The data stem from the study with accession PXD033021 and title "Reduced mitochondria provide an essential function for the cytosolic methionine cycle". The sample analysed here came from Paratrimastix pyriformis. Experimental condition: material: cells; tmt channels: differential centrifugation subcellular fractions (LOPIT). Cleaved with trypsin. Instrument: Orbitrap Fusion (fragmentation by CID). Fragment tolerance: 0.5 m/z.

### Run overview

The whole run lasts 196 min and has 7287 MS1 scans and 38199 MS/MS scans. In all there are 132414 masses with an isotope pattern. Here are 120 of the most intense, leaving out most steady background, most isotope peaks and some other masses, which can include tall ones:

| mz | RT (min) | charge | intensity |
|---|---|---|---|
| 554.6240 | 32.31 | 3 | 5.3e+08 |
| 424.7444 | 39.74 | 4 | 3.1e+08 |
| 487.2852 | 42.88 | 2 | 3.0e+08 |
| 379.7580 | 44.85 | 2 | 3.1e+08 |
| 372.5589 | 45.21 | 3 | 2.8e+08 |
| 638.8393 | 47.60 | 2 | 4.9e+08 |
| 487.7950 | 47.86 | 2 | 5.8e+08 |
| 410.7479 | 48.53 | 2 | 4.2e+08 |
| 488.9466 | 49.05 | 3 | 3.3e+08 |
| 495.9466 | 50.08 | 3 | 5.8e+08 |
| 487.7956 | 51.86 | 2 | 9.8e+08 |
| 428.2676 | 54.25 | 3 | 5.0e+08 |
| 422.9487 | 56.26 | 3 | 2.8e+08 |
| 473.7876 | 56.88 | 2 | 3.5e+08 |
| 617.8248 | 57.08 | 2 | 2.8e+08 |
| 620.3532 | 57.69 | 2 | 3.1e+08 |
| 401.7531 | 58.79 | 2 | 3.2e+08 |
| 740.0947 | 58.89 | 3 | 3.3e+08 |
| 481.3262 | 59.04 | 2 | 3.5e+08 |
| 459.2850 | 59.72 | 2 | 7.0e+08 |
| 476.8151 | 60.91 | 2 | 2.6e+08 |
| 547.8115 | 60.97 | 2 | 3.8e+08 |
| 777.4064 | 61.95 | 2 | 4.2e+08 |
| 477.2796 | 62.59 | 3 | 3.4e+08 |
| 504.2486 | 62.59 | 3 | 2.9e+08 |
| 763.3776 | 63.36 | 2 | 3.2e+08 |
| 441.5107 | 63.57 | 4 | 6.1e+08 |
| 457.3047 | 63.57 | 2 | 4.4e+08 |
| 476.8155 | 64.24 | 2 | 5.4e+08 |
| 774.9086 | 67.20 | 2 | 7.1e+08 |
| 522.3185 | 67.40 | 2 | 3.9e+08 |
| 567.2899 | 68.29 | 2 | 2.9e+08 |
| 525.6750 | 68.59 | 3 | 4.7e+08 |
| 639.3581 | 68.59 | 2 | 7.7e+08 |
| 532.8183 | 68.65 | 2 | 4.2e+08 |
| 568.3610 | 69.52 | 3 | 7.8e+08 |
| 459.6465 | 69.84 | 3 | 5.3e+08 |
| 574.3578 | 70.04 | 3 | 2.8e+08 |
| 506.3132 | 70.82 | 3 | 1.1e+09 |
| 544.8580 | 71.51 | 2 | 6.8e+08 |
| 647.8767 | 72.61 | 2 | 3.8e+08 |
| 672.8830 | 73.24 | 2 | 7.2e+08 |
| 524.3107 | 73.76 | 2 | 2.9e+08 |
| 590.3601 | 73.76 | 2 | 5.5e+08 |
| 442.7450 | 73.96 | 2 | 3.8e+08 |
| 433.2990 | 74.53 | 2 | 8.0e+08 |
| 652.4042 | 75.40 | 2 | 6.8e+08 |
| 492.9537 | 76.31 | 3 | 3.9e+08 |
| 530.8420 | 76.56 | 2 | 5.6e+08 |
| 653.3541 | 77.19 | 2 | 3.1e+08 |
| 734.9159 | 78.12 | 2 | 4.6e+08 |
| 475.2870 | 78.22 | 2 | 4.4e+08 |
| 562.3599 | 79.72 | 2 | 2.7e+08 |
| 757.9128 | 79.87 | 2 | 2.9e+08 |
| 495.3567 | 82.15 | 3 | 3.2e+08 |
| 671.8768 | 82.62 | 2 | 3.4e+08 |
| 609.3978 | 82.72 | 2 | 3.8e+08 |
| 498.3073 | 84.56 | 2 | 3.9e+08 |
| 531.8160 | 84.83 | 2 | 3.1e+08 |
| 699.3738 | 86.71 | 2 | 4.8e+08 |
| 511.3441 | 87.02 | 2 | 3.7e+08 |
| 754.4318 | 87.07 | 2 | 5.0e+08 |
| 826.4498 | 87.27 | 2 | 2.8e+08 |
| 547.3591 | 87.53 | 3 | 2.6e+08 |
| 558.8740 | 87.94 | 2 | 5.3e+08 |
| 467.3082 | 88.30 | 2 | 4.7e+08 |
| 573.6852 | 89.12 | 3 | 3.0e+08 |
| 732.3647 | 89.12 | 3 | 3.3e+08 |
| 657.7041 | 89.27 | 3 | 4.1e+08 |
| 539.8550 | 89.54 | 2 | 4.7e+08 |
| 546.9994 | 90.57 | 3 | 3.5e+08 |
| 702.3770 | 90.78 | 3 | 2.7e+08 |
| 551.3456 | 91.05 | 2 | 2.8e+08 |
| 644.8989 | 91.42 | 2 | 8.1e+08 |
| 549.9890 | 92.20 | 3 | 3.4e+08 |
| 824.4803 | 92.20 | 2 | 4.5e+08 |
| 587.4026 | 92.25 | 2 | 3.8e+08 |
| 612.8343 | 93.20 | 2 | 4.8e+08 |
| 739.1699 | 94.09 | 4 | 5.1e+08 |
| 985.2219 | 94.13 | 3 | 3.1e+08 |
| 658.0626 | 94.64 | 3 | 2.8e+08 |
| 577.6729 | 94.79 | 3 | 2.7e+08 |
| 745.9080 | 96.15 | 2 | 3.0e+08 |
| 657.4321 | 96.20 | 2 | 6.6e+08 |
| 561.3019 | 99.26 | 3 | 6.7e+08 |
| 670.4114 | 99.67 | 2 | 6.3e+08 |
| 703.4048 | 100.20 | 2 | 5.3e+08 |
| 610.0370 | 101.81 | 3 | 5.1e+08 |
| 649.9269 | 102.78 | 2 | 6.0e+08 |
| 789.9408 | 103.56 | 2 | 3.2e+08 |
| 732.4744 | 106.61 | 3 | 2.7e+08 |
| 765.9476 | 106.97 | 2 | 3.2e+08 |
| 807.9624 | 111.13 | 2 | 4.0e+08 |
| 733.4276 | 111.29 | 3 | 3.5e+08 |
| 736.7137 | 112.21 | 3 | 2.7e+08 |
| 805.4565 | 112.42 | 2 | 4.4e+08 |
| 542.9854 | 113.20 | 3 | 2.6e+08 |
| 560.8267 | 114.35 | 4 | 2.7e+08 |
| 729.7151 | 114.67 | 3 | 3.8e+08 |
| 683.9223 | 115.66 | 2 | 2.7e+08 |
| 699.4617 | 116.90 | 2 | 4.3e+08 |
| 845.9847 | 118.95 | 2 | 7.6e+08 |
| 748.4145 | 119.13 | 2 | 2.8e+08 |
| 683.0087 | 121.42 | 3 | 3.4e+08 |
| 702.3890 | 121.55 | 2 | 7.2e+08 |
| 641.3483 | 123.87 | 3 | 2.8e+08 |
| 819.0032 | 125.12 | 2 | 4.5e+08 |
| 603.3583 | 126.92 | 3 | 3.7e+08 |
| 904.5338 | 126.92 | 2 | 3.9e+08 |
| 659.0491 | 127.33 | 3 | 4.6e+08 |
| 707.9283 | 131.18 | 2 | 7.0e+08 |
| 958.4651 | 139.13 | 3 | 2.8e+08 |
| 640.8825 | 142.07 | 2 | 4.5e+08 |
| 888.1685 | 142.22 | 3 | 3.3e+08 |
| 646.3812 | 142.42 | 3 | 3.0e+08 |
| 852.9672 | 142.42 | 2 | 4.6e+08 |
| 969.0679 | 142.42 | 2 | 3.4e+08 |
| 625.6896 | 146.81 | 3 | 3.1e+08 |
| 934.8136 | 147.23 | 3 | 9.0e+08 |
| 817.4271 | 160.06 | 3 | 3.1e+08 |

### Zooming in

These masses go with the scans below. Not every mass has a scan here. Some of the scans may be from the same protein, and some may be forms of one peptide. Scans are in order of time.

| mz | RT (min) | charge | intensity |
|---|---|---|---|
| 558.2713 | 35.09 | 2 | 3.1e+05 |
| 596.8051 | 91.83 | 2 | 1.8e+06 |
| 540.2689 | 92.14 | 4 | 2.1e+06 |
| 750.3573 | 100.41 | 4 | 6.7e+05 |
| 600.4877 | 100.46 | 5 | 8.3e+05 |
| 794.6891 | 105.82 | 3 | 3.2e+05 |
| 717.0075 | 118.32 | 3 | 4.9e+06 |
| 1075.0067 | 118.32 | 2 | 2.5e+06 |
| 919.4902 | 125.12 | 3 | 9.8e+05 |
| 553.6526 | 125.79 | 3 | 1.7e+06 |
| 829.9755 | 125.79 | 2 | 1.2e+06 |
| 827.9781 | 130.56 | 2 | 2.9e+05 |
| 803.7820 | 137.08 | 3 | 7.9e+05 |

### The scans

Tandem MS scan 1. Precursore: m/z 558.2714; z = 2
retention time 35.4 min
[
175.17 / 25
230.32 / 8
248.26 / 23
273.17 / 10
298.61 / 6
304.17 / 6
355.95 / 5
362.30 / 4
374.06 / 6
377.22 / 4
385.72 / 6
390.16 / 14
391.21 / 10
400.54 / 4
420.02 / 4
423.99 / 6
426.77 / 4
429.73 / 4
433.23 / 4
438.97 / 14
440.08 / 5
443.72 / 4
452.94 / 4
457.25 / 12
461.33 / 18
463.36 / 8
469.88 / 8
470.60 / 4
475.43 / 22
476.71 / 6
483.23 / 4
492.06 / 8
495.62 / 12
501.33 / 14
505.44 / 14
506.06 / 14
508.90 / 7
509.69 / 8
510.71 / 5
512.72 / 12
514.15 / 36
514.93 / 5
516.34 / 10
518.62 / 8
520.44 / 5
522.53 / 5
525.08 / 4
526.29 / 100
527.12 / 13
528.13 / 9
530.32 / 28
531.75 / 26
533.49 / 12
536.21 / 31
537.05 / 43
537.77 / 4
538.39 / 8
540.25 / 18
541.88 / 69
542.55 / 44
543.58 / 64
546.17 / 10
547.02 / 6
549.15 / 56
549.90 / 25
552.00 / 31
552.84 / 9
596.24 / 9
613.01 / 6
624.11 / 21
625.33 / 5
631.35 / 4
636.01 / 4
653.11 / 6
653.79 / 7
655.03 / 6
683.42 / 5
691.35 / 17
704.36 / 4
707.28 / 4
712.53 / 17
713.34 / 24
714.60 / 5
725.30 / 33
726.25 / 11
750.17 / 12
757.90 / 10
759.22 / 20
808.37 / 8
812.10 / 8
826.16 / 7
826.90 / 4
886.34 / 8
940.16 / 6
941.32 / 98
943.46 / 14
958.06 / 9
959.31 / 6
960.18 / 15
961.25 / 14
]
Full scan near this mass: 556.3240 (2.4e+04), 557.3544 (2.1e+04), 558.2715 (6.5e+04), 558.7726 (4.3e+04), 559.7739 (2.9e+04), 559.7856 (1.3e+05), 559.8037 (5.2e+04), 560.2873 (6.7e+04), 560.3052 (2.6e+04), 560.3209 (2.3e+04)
Peak assignments:
mz,ion
175.17,y1 +R
492.06,y4 +TTD
390.16,b1 +(+229.16)-C(+57.02)
461.33,b2 +A
624.11,b3 +Y
725.30,b4 +T
941.32,b6 +TD
273.17,y2-NH3
707.28,b4-H2O
808.37,b5-H2O
362.30,a1
433.23,a2
596.24,a3
549.15,prec-H2O++
Candidate: (+229.16)-C(+57.02)AYTTDR (98%)
Source protein: Pyruvate:ferredoxin oxidoreductase (PAPYR_12211, A0ABQ8U3W5)

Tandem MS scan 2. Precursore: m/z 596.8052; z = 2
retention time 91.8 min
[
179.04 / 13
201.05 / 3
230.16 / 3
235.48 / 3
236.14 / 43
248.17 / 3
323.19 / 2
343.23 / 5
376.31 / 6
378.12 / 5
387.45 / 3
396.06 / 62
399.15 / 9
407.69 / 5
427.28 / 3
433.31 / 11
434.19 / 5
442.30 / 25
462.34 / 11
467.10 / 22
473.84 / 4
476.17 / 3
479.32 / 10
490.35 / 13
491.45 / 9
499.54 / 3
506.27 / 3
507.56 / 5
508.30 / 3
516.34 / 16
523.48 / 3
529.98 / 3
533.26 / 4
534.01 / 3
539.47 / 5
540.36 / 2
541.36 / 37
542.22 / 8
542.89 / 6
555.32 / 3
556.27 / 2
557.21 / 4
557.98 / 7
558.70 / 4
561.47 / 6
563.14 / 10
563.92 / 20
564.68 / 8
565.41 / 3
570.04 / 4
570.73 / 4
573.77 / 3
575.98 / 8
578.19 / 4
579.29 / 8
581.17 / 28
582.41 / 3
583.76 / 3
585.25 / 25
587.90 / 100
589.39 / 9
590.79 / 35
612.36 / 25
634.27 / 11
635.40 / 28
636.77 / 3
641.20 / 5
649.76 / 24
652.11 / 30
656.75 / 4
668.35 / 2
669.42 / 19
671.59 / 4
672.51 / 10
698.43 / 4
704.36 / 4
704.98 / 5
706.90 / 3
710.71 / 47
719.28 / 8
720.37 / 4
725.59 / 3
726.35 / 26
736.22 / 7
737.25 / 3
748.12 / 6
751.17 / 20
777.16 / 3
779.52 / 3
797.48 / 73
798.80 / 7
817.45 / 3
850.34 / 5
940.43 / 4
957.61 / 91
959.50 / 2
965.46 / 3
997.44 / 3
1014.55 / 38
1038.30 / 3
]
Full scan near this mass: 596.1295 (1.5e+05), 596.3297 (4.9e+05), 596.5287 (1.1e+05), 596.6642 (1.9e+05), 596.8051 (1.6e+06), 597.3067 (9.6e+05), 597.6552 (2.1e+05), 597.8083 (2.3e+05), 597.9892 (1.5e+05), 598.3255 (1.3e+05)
Peak assignments:
mz,ion
179.04,y1 +C(+57.02)
236.14,y2 +G
396.06,y3 +C(+57.02)
467.10,y4 +A
581.17,y5 +N
652.11,y6 +A
751.17,y7 +V
850.34,y8 +V
343.23,b1 +(+229.16)-L
442.30,b2 +V
541.36,b3 +V
612.36,b4 +A
726.35,b5 +N
797.48,b6 +A
957.61,b7 +C(+57.02)
1014.55,b8 +G
563.14,y5-H2O
779.52,b6-H2O
587.90,prec-H2O++
542.22,b3 13C
Candidate: (+229.16)-LVVANAC(+57.02)GC(+57.02) (99%)
Source protein: Pyruvate:ferredoxin oxidoreductase (PAPYR_12211, A0ABQ8U3W5)

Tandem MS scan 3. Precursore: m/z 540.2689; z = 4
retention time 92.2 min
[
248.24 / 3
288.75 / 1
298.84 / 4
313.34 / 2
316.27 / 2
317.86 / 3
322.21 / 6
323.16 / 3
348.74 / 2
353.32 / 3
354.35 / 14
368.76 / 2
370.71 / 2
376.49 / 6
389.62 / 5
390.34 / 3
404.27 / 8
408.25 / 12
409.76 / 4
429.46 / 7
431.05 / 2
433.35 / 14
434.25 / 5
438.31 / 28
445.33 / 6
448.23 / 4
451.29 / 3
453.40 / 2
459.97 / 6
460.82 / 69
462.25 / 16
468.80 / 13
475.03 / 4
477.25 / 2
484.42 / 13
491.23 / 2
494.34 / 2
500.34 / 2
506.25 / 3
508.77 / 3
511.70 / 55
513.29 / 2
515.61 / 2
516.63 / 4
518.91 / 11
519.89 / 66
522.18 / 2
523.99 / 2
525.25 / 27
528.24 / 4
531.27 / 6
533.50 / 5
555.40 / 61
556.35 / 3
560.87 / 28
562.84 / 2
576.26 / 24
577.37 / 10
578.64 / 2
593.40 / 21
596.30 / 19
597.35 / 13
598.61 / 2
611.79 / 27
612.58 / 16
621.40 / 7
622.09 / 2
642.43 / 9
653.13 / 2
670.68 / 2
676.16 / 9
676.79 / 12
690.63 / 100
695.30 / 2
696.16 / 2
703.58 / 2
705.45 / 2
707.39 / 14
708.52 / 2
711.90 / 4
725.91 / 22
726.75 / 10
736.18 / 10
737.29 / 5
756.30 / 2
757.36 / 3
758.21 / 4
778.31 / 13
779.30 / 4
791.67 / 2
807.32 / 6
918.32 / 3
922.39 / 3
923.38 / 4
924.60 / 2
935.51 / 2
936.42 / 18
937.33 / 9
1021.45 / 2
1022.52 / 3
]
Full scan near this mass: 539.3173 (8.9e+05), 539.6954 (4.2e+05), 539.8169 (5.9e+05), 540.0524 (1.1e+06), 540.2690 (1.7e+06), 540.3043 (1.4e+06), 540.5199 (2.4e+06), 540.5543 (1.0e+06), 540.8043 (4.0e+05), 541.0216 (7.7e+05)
Peak assignments:
mz,ion
438.31,y9++
519.89,y10++ +Y
555.40,y11++ +A
611.79,y12++ +L
676.79,y13++ +E
711.90,y14++ +A
621.40,b3 +(+229.16)-FED
736.18,b4 +D
807.32,b5 +A
936.42,b6 +E
642.43,b9++ +LAY
593.40,a3
737.29,b4 13C
937.33,b6 13C
Candidate: (+229.16)-FEDDAELAYGIAAGGHHR (99%)
Source protein: Pyruvate:ferredoxin oxidoreductase (PAPYR_12211, A0ABQ8U3W5)

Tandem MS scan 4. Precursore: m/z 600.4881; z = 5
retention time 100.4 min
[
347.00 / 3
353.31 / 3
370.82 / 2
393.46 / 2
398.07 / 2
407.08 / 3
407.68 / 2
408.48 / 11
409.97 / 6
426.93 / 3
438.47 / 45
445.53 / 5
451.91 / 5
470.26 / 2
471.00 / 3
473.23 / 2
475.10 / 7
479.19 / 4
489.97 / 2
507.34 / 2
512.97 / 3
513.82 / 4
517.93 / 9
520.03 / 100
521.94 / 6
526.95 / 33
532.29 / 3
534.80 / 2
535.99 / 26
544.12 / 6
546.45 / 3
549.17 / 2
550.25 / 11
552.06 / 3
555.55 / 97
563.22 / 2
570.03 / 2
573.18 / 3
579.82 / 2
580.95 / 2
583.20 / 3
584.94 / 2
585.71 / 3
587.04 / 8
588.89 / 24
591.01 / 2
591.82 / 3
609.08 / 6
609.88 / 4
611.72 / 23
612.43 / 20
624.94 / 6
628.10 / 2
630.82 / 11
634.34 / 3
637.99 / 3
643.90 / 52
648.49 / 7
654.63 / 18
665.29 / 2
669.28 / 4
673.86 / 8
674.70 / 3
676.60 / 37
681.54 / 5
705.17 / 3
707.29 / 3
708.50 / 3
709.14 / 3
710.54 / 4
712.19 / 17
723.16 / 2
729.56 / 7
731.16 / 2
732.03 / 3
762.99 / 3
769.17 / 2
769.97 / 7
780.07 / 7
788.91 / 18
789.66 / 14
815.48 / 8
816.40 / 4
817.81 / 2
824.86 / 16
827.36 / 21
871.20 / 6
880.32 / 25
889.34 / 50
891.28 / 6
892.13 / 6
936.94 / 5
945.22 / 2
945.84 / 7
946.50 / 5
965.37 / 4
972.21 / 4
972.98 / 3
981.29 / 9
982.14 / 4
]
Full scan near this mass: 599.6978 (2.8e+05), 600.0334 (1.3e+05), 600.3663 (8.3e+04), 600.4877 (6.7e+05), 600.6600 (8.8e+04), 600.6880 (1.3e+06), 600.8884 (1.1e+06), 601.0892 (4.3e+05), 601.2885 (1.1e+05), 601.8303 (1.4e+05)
Relative to scan 3, this peptide measures about 840.36 Da heavier. Shared peaks include that scan's y9++, y10++, y11++ and y13++.
Peak assignments:
mz,ion
563.22,y5
634.34,y6 +A
438.47,y9++ +GIA
520.03,y10++ +Y
555.55,y11++ +A
676.60,y13++ +EL
827.36,y16++ +DDA
643.90,y18+++ +FE
535.99,b11++
788.91,b15++
824.86,b16++ +A
889.34,b17++ +E
981.29,b19++ +LA
712.19,y14++ or b7
Candidate: TGHGPVYTGSLFEDDAELAYGIAAGGHHR (99%)
Source protein: Pyruvate:ferredoxin oxidoreductase (PAPYR_12211, A0ABQ8U3W5)

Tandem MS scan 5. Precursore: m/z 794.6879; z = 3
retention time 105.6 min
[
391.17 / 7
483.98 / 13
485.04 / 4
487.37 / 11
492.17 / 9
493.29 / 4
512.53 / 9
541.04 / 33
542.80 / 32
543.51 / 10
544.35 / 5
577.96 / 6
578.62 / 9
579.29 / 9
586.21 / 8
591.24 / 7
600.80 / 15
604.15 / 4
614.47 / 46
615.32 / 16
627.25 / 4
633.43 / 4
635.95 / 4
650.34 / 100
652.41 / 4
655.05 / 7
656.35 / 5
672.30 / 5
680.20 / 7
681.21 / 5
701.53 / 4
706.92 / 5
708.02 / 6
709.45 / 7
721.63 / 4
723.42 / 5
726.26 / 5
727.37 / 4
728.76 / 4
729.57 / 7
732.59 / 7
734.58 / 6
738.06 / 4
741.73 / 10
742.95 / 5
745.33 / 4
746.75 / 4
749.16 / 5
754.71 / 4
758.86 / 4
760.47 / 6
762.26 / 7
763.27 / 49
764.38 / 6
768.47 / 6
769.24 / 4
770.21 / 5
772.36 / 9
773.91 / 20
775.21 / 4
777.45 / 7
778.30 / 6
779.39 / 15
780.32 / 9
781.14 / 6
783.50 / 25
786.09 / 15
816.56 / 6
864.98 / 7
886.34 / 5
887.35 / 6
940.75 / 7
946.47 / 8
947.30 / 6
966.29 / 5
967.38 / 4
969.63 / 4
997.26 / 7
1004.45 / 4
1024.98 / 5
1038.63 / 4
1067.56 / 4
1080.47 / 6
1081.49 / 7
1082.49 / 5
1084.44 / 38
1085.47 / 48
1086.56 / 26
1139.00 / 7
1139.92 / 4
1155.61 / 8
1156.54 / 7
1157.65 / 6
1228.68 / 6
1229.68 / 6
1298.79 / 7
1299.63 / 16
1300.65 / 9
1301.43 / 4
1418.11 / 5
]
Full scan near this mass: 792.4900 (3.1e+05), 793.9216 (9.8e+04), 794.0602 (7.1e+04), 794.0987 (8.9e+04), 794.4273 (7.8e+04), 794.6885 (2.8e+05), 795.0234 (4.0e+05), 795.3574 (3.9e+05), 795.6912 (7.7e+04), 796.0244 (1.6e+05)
Peak assignments:
mz,ion
391.17,y3 +TDR
492.17,y4 +T
726.26,y6 +AY
886.34,y7 +C(+57.02)
1084.44,y9 +PT
542.80,y9++
1155.61,y10 +A
578.62,y10++
966.29,b6
483.98,b6++
512.53,b7++ +G
1080.47,b8 +G
541.04,b8++
614.47,b9++ +F
493.29,y4 13C
967.38,b6 13C
Candidate: (+229.16)-GC(+57.02)SM(+15.99)VWGGFAPTC(+57.02)AYTTDR (90%)
Source protein: Pyruvate:ferredoxin oxidoreductase (PAPYR_12211, A0ABQ8U3W5)

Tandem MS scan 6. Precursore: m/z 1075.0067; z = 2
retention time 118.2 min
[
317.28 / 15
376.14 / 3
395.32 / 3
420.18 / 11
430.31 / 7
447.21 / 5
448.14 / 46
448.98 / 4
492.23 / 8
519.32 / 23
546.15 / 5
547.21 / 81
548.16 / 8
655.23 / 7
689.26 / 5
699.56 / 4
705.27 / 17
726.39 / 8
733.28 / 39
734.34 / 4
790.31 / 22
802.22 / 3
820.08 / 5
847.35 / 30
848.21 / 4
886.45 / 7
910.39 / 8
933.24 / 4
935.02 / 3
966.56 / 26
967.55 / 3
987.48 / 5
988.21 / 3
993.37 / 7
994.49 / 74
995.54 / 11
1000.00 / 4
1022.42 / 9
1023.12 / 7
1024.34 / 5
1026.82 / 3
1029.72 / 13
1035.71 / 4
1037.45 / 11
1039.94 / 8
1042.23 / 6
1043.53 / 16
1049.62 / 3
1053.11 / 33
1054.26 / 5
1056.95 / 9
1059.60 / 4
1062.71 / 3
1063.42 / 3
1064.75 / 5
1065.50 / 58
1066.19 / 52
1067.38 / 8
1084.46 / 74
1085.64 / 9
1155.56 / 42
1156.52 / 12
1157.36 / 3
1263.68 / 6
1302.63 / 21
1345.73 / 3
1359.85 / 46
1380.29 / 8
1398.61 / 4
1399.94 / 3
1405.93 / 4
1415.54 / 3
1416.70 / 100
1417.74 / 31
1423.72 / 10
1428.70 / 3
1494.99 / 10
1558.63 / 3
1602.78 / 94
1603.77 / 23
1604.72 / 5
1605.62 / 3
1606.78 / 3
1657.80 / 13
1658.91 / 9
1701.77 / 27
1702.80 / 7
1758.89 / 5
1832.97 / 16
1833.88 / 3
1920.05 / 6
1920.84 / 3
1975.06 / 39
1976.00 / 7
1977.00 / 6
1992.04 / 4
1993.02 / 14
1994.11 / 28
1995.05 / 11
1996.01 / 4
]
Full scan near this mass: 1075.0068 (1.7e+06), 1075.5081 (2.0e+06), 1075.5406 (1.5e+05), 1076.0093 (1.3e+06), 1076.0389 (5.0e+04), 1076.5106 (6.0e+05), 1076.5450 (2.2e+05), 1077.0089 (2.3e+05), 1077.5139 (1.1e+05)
Against scan 1, this peptide measures about 1033.47 Da heavier. Shared peaks include scan 1's y4. Moved by the same mass: that scan's b1 to 1423.72 (b11 here), b3 to 1657.80 (b13 here), b4 to 1758.89 (b14 here), b6 to 1975.06 (b16 here).
Peak assignments:
mz,ion
492.23,y4
655.23,y5 +Y
726.39,y6 +A
886.45,y7 +C(+57.02)
987.48,y8 +T
1084.46,y9 +P
1155.56,y10 +A
1302.63,y11 +F
1359.85,y12 +G
1416.70,y13 +G
1602.78,y14 +W
1701.77,y15 +V
1832.97,y16 +M
317.28,b1 +(+229.16)-S
448.14,b2 +M
547.21,b3 +V
733.28,b4 +W
790.31,b5 +G
847.35,b6 +G
994.49,b7 +F
1065.50,b8 +A
1263.68,b10 +PT
1423.72,b11 +C(+57.02)
1657.80,b13 +AY
1758.89,b14 +T
1975.06,b16 +TD
1398.61,y13-H2O
430.31,b2-H2O
420.18,a2
519.32,a3
705.27,a4
966.56,a7
1037.45,a8
1066.19,prec-H2O++
448.98,b2 13C
548.16,b3 13C
734.34,b4 13C
848.21,b6 13C
995.54,b7 13C
1085.64,y9 13C
1156.52,y10 13C
1417.74,y13 13C
1603.77,y14 13C
1658.91,b13 13C
1702.80,y15 13C
1833.88,y16 13C
1976.00,b16 13C
Candidate: (+229.16)-SMVWGGFAPTC(+57.02)AYTTDR (99%)
Source protein: Pyruvate:ferredoxin oxidoreductase (PAPYR_12211, A0ABQ8U3W5)

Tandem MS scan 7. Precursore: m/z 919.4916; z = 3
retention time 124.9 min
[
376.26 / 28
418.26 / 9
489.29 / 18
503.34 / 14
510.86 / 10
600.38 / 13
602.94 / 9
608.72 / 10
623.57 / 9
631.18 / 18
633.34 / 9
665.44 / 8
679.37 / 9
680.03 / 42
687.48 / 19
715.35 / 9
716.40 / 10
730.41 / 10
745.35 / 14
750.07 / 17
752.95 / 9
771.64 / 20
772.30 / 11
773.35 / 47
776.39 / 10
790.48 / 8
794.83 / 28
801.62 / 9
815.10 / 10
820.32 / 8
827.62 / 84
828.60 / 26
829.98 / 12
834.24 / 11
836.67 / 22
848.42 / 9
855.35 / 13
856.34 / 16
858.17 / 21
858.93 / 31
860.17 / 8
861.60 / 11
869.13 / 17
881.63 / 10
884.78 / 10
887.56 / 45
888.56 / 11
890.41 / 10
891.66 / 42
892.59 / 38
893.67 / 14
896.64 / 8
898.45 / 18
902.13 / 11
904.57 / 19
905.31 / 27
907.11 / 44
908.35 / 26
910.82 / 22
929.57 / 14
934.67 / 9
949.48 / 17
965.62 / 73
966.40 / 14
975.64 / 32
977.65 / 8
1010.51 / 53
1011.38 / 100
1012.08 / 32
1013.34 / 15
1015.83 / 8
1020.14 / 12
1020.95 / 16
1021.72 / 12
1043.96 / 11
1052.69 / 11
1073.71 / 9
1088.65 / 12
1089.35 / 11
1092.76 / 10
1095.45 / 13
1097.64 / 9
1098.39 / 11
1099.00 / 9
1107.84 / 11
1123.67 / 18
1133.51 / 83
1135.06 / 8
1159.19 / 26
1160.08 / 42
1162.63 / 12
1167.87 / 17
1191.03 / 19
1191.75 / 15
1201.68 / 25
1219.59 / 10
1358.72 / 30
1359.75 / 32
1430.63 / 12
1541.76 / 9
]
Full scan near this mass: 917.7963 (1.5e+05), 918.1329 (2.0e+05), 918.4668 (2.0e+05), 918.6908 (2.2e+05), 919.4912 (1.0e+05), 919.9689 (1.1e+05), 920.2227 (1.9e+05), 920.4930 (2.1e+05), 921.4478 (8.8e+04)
Peak assignments:
mz,ion
376.26,y1 +K(+229.16)
489.29,y2 +L
730.41,y4 +QL
827.62,y5 +P
1088.65,y7 +NM(+15.99)
665.44,y10++ +LGA
745.35,y11++ +C(+57.02)
869.13,y13++ +SC(+57.02)
904.57,y14++ +A
687.48,b5
949.48,b7 +YV
1107.84,b9 +AS
891.66,b15++
965.62,b16++ +M(+15.99)
1191.03,b20++
790.48,b13-H2O++
828.60,y5 13C
Candidate: (+229.16)-SLGTVYVASC(+57.02)C(+57.02)LGANM(+15.99)PQLLK(+229.16) (90%)
Source protein: Pyruvate:ferredoxin oxidoreductase (PAPYR_12211, A0ABQ8U3W5)

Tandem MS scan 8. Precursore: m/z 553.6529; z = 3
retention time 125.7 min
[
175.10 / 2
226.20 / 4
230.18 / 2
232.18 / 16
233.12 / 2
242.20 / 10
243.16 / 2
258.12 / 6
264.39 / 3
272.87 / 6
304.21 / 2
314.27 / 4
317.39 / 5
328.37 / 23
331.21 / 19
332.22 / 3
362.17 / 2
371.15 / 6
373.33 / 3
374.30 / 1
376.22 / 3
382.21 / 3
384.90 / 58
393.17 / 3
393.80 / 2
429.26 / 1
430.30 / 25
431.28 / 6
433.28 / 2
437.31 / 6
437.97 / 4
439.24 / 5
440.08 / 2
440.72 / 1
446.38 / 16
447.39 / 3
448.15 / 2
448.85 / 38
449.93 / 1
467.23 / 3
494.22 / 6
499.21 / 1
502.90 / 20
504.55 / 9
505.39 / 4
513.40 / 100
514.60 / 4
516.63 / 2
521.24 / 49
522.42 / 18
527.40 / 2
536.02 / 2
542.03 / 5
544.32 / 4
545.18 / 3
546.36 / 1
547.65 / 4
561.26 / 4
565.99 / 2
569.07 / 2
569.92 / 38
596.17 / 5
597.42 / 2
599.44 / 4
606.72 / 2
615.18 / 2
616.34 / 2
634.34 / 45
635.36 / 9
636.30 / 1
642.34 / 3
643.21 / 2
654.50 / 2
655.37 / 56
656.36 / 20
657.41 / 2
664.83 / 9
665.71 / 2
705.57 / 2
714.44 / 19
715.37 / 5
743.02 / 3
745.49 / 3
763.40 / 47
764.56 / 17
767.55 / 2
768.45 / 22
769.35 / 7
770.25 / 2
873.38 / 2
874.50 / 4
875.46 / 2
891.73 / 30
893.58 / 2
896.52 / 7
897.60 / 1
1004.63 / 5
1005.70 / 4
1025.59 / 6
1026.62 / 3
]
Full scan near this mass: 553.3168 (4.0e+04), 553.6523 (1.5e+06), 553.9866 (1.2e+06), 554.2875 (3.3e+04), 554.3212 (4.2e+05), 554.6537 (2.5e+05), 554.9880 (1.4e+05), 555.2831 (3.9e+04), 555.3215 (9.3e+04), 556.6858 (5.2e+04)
Peak assignments:
mz,ion
175.10,y1 +R
232.18,y2 +G
331.21,y3 +V
521.24,y4 +W(+3.99)
634.34,y5 +L
763.40,y6 +E
382.21,y6++
446.38,y7++ +Q
1004.63,y8 +L
502.90,y8++
430.30,b2 +(+229.16)-SL
655.37,b4 +PQ
328.37,b4++
768.45,b5 +L
384.90,b5++
896.52,b6 +Q
448.85,b6++
1025.59,b7 +E
513.40,b7++
569.92,b8++ +L
664.83,b9++ +W(+3.99)
714.44,b10++ +V
743.02,b11++ +G
504.55,b7-H2O++
431.28,b2 13C
522.42,y4 13C
635.36,y5 13C
656.36,b4 13C
764.56,y6 13C
769.35,b5 13C
897.60,b6 13C
1005.70,y8 13C
1026.62,b7 13C
Candidate: (+229.16)-SLPQLQELW(+3.99)VGR (90%)
Source protein: Pyruvate:ferredoxin oxidoreductase (PAPYR_12211, A0ABQ8U3W5)

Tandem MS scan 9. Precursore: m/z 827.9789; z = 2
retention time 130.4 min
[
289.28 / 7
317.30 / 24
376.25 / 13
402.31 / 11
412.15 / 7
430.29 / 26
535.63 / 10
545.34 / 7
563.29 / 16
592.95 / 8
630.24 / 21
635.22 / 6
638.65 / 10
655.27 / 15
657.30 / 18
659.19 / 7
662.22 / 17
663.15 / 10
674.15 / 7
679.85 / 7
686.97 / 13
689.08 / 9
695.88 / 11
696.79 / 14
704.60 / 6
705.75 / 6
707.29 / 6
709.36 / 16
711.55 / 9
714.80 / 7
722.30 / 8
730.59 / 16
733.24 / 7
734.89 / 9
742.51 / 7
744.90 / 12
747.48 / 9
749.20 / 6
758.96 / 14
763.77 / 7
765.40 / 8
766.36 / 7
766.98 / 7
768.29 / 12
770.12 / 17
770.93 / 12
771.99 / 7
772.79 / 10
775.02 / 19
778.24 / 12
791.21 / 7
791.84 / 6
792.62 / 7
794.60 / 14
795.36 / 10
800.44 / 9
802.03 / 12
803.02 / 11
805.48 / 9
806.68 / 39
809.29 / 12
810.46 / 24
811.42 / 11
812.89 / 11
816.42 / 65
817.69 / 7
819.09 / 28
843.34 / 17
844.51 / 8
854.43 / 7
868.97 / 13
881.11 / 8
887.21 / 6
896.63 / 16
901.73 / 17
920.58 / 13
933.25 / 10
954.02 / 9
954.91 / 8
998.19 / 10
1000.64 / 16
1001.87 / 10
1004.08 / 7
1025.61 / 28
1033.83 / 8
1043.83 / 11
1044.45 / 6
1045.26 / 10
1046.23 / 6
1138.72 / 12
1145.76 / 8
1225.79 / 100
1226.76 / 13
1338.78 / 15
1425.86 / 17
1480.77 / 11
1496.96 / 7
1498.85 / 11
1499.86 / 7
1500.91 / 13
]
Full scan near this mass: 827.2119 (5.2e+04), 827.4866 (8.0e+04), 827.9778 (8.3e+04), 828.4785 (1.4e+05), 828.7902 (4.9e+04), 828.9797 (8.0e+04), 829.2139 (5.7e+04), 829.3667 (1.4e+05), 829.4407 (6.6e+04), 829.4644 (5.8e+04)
Relative to scan 8, the neutral mass is about 3.99 Da lighter. The peaks in common include scan 8's b2, b4, b6 and b7. Shifted by that mass: scan 8's y5 to 630.24, y8 to 1000.64.
Peak assignments:
mz,ion
630.24,y5
1000.64,y8 +LQE
1225.79,y10 +PQ
1338.78,y11 +L
317.30,b1 +(+229.16)-S
430.29,b2 +L
655.27,b4 +PQ
896.63,b6 +LQ
1025.61,b7 +E
1138.72,b8 +L
1480.77,b11 +WVG
742.51,y6-NH3
412.15,b2-H2O
289.28,a1
402.31,a2
819.09,prec-H2O++
1226.76,y10 13C
Candidate: (+229.16)-SLPQLQELWVGR (99%)
Source protein: Pyruvate:ferredoxin oxidoreductase (PAPYR_12211, A0ABQ8U3W5)

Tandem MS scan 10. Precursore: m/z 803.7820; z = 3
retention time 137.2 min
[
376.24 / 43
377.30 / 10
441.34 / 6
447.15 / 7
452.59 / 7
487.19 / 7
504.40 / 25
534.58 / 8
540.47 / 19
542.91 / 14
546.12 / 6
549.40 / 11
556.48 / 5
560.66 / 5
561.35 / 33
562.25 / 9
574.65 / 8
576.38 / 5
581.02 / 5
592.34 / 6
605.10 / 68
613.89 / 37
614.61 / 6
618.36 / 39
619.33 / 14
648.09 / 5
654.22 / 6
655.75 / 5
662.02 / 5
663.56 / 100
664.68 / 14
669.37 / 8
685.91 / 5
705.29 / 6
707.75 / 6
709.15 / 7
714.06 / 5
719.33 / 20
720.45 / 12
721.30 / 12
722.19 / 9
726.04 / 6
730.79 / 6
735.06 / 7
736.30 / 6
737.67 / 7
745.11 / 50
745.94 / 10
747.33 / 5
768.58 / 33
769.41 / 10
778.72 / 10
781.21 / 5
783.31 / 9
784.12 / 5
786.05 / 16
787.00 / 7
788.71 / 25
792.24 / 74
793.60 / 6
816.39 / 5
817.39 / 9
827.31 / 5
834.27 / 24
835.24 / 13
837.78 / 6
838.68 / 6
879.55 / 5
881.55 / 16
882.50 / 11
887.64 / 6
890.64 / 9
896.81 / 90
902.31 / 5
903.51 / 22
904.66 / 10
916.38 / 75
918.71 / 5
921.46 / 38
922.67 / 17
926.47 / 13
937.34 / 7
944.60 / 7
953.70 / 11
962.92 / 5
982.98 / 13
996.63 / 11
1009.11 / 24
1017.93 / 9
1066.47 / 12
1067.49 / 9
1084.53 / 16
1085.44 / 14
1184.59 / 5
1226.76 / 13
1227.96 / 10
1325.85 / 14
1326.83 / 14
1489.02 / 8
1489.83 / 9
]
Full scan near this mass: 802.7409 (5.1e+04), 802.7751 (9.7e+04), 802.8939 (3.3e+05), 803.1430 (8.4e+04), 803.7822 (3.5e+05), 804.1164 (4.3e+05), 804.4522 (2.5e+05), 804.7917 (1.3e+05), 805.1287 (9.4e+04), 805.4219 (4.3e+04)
Peak assignments:
mz,ion
376.24,y1 +K(+229.16)
504.40,y2 +Q
561.35,y3 +G
618.36,y4 +G
719.33,y5 +T
921.46,y7 +SN(+0.98)
1084.53,y8 +Y
542.91,y8++
592.34,y9++ +V
556.48,b3 +(+229.16)-LNV
669.37,b4 +L
768.58,b5 +V
881.55,b6 +L
996.63,b7 +D
1226.76,b9 +TE
613.89,b9++
1325.85,b10 +V
663.56,b10++
745.11,b11++ +Y
788.71,b12++ +S
896.81,b14++ +N(+0.98)T
953.70,b16++ +GG
816.39,y6-H2O
817.39,y6-NH3
903.51,y7-H2O
1066.47,y8-H2O
605.10,b9-H2O++
944.60,b16-H2O++
377.30,y1 13C
562.25,y3 13C
619.33,y4 13C
720.45,y5 13C
769.41,b5 13C
882.50,b6 13C
904.66,y7-H2O 13C
1326.83,b10 13C
Candidate: (+229.16)-LNVLVLDTEVYSN(+0.98)TGGQK(+229.16) (95%)
Source protein: Pyruvate:ferredoxin oxidoreductase (PAPYR_12211, A0ABQ8U3W5)

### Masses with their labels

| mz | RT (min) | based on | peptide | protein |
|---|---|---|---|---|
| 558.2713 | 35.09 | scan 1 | (+229.16)-C(+57.02)AYTTDR | Pyruvate:ferredoxin oxidoreductase (A0ABQ8U3W5) |
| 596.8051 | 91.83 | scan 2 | (+229.16)-LVVANAC(+57.02)GC(+57.02) | Pyruvate:ferredoxin oxidoreductase (A0ABQ8U3W5) |
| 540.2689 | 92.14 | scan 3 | (+229.16)-FEDDAELAYGIAAGGHHR | Pyruvate:ferredoxin oxidoreductase (A0ABQ8U3W5) |
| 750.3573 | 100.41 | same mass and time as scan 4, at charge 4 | TGHGPVYTGSLFEDDAELAYGIAAGGHHR | Pyruvate:ferredoxin oxidoreductase (A0ABQ8U3W5) |
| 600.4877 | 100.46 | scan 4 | TGHGPVYTGSLFEDDAELAYGIAAGGHHR | Pyruvate:ferredoxin oxidoreductase (A0ABQ8U3W5) |
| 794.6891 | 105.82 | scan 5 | (+229.16)-GC(+57.02)SM(+15.99)VWGGFAPTC(+57.02)AYTTDR | Pyruvate:ferredoxin oxidoreductase (A0ABQ8U3W5) |
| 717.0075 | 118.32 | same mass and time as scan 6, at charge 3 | (+229.16)-SMVWGGFAPTC(+57.02)AYTTDR | Pyruvate:ferredoxin oxidoreductase (A0ABQ8U3W5) |
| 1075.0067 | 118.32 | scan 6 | (+229.16)-SMVWGGFAPTC(+57.02)AYTTDR | Pyruvate:ferredoxin oxidoreductase (A0ABQ8U3W5) |
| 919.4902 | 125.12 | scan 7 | (+229.16)-SLGTVYVASC(+57.02)C(+57.02)LGANM(+15.99)PQLLK(+229.16) | Pyruvate:ferredoxin oxidoreductase (A0ABQ8U3W5) |
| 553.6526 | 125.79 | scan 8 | (+229.16)-SLPQLQELW(+3.99)VGR | Pyruvate:ferredoxin oxidoreductase (A0ABQ8U3W5) |
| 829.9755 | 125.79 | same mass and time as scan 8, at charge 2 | (+229.16)-SLPQLQELW(+3.99)VGR | Pyruvate:ferredoxin oxidoreductase (A0ABQ8U3W5) |
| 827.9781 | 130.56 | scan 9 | (+229.16)-SLPQLQELWVGR | Pyruvate:ferredoxin oxidoreductase (A0ABQ8U3W5) |
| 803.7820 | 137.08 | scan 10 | (+229.16)-LNVLVLDTEVYSN(+0.98)TGGQK(+229.16) | Pyruvate:ferredoxin oxidoreductase (A0ABQ8U3W5) |

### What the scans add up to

- Scans 1, 2, 3, 4, 5, 6, 7, 8, 9 and 10: 9 peptides of Pyruvate:ferredoxin oxidoreductase (PAPYR_12211, A0ABQ8U3W5). These scans cover residues 1556-1610, 1666-1677, 1712-1729 and 1759-1779 of its 1870 residues.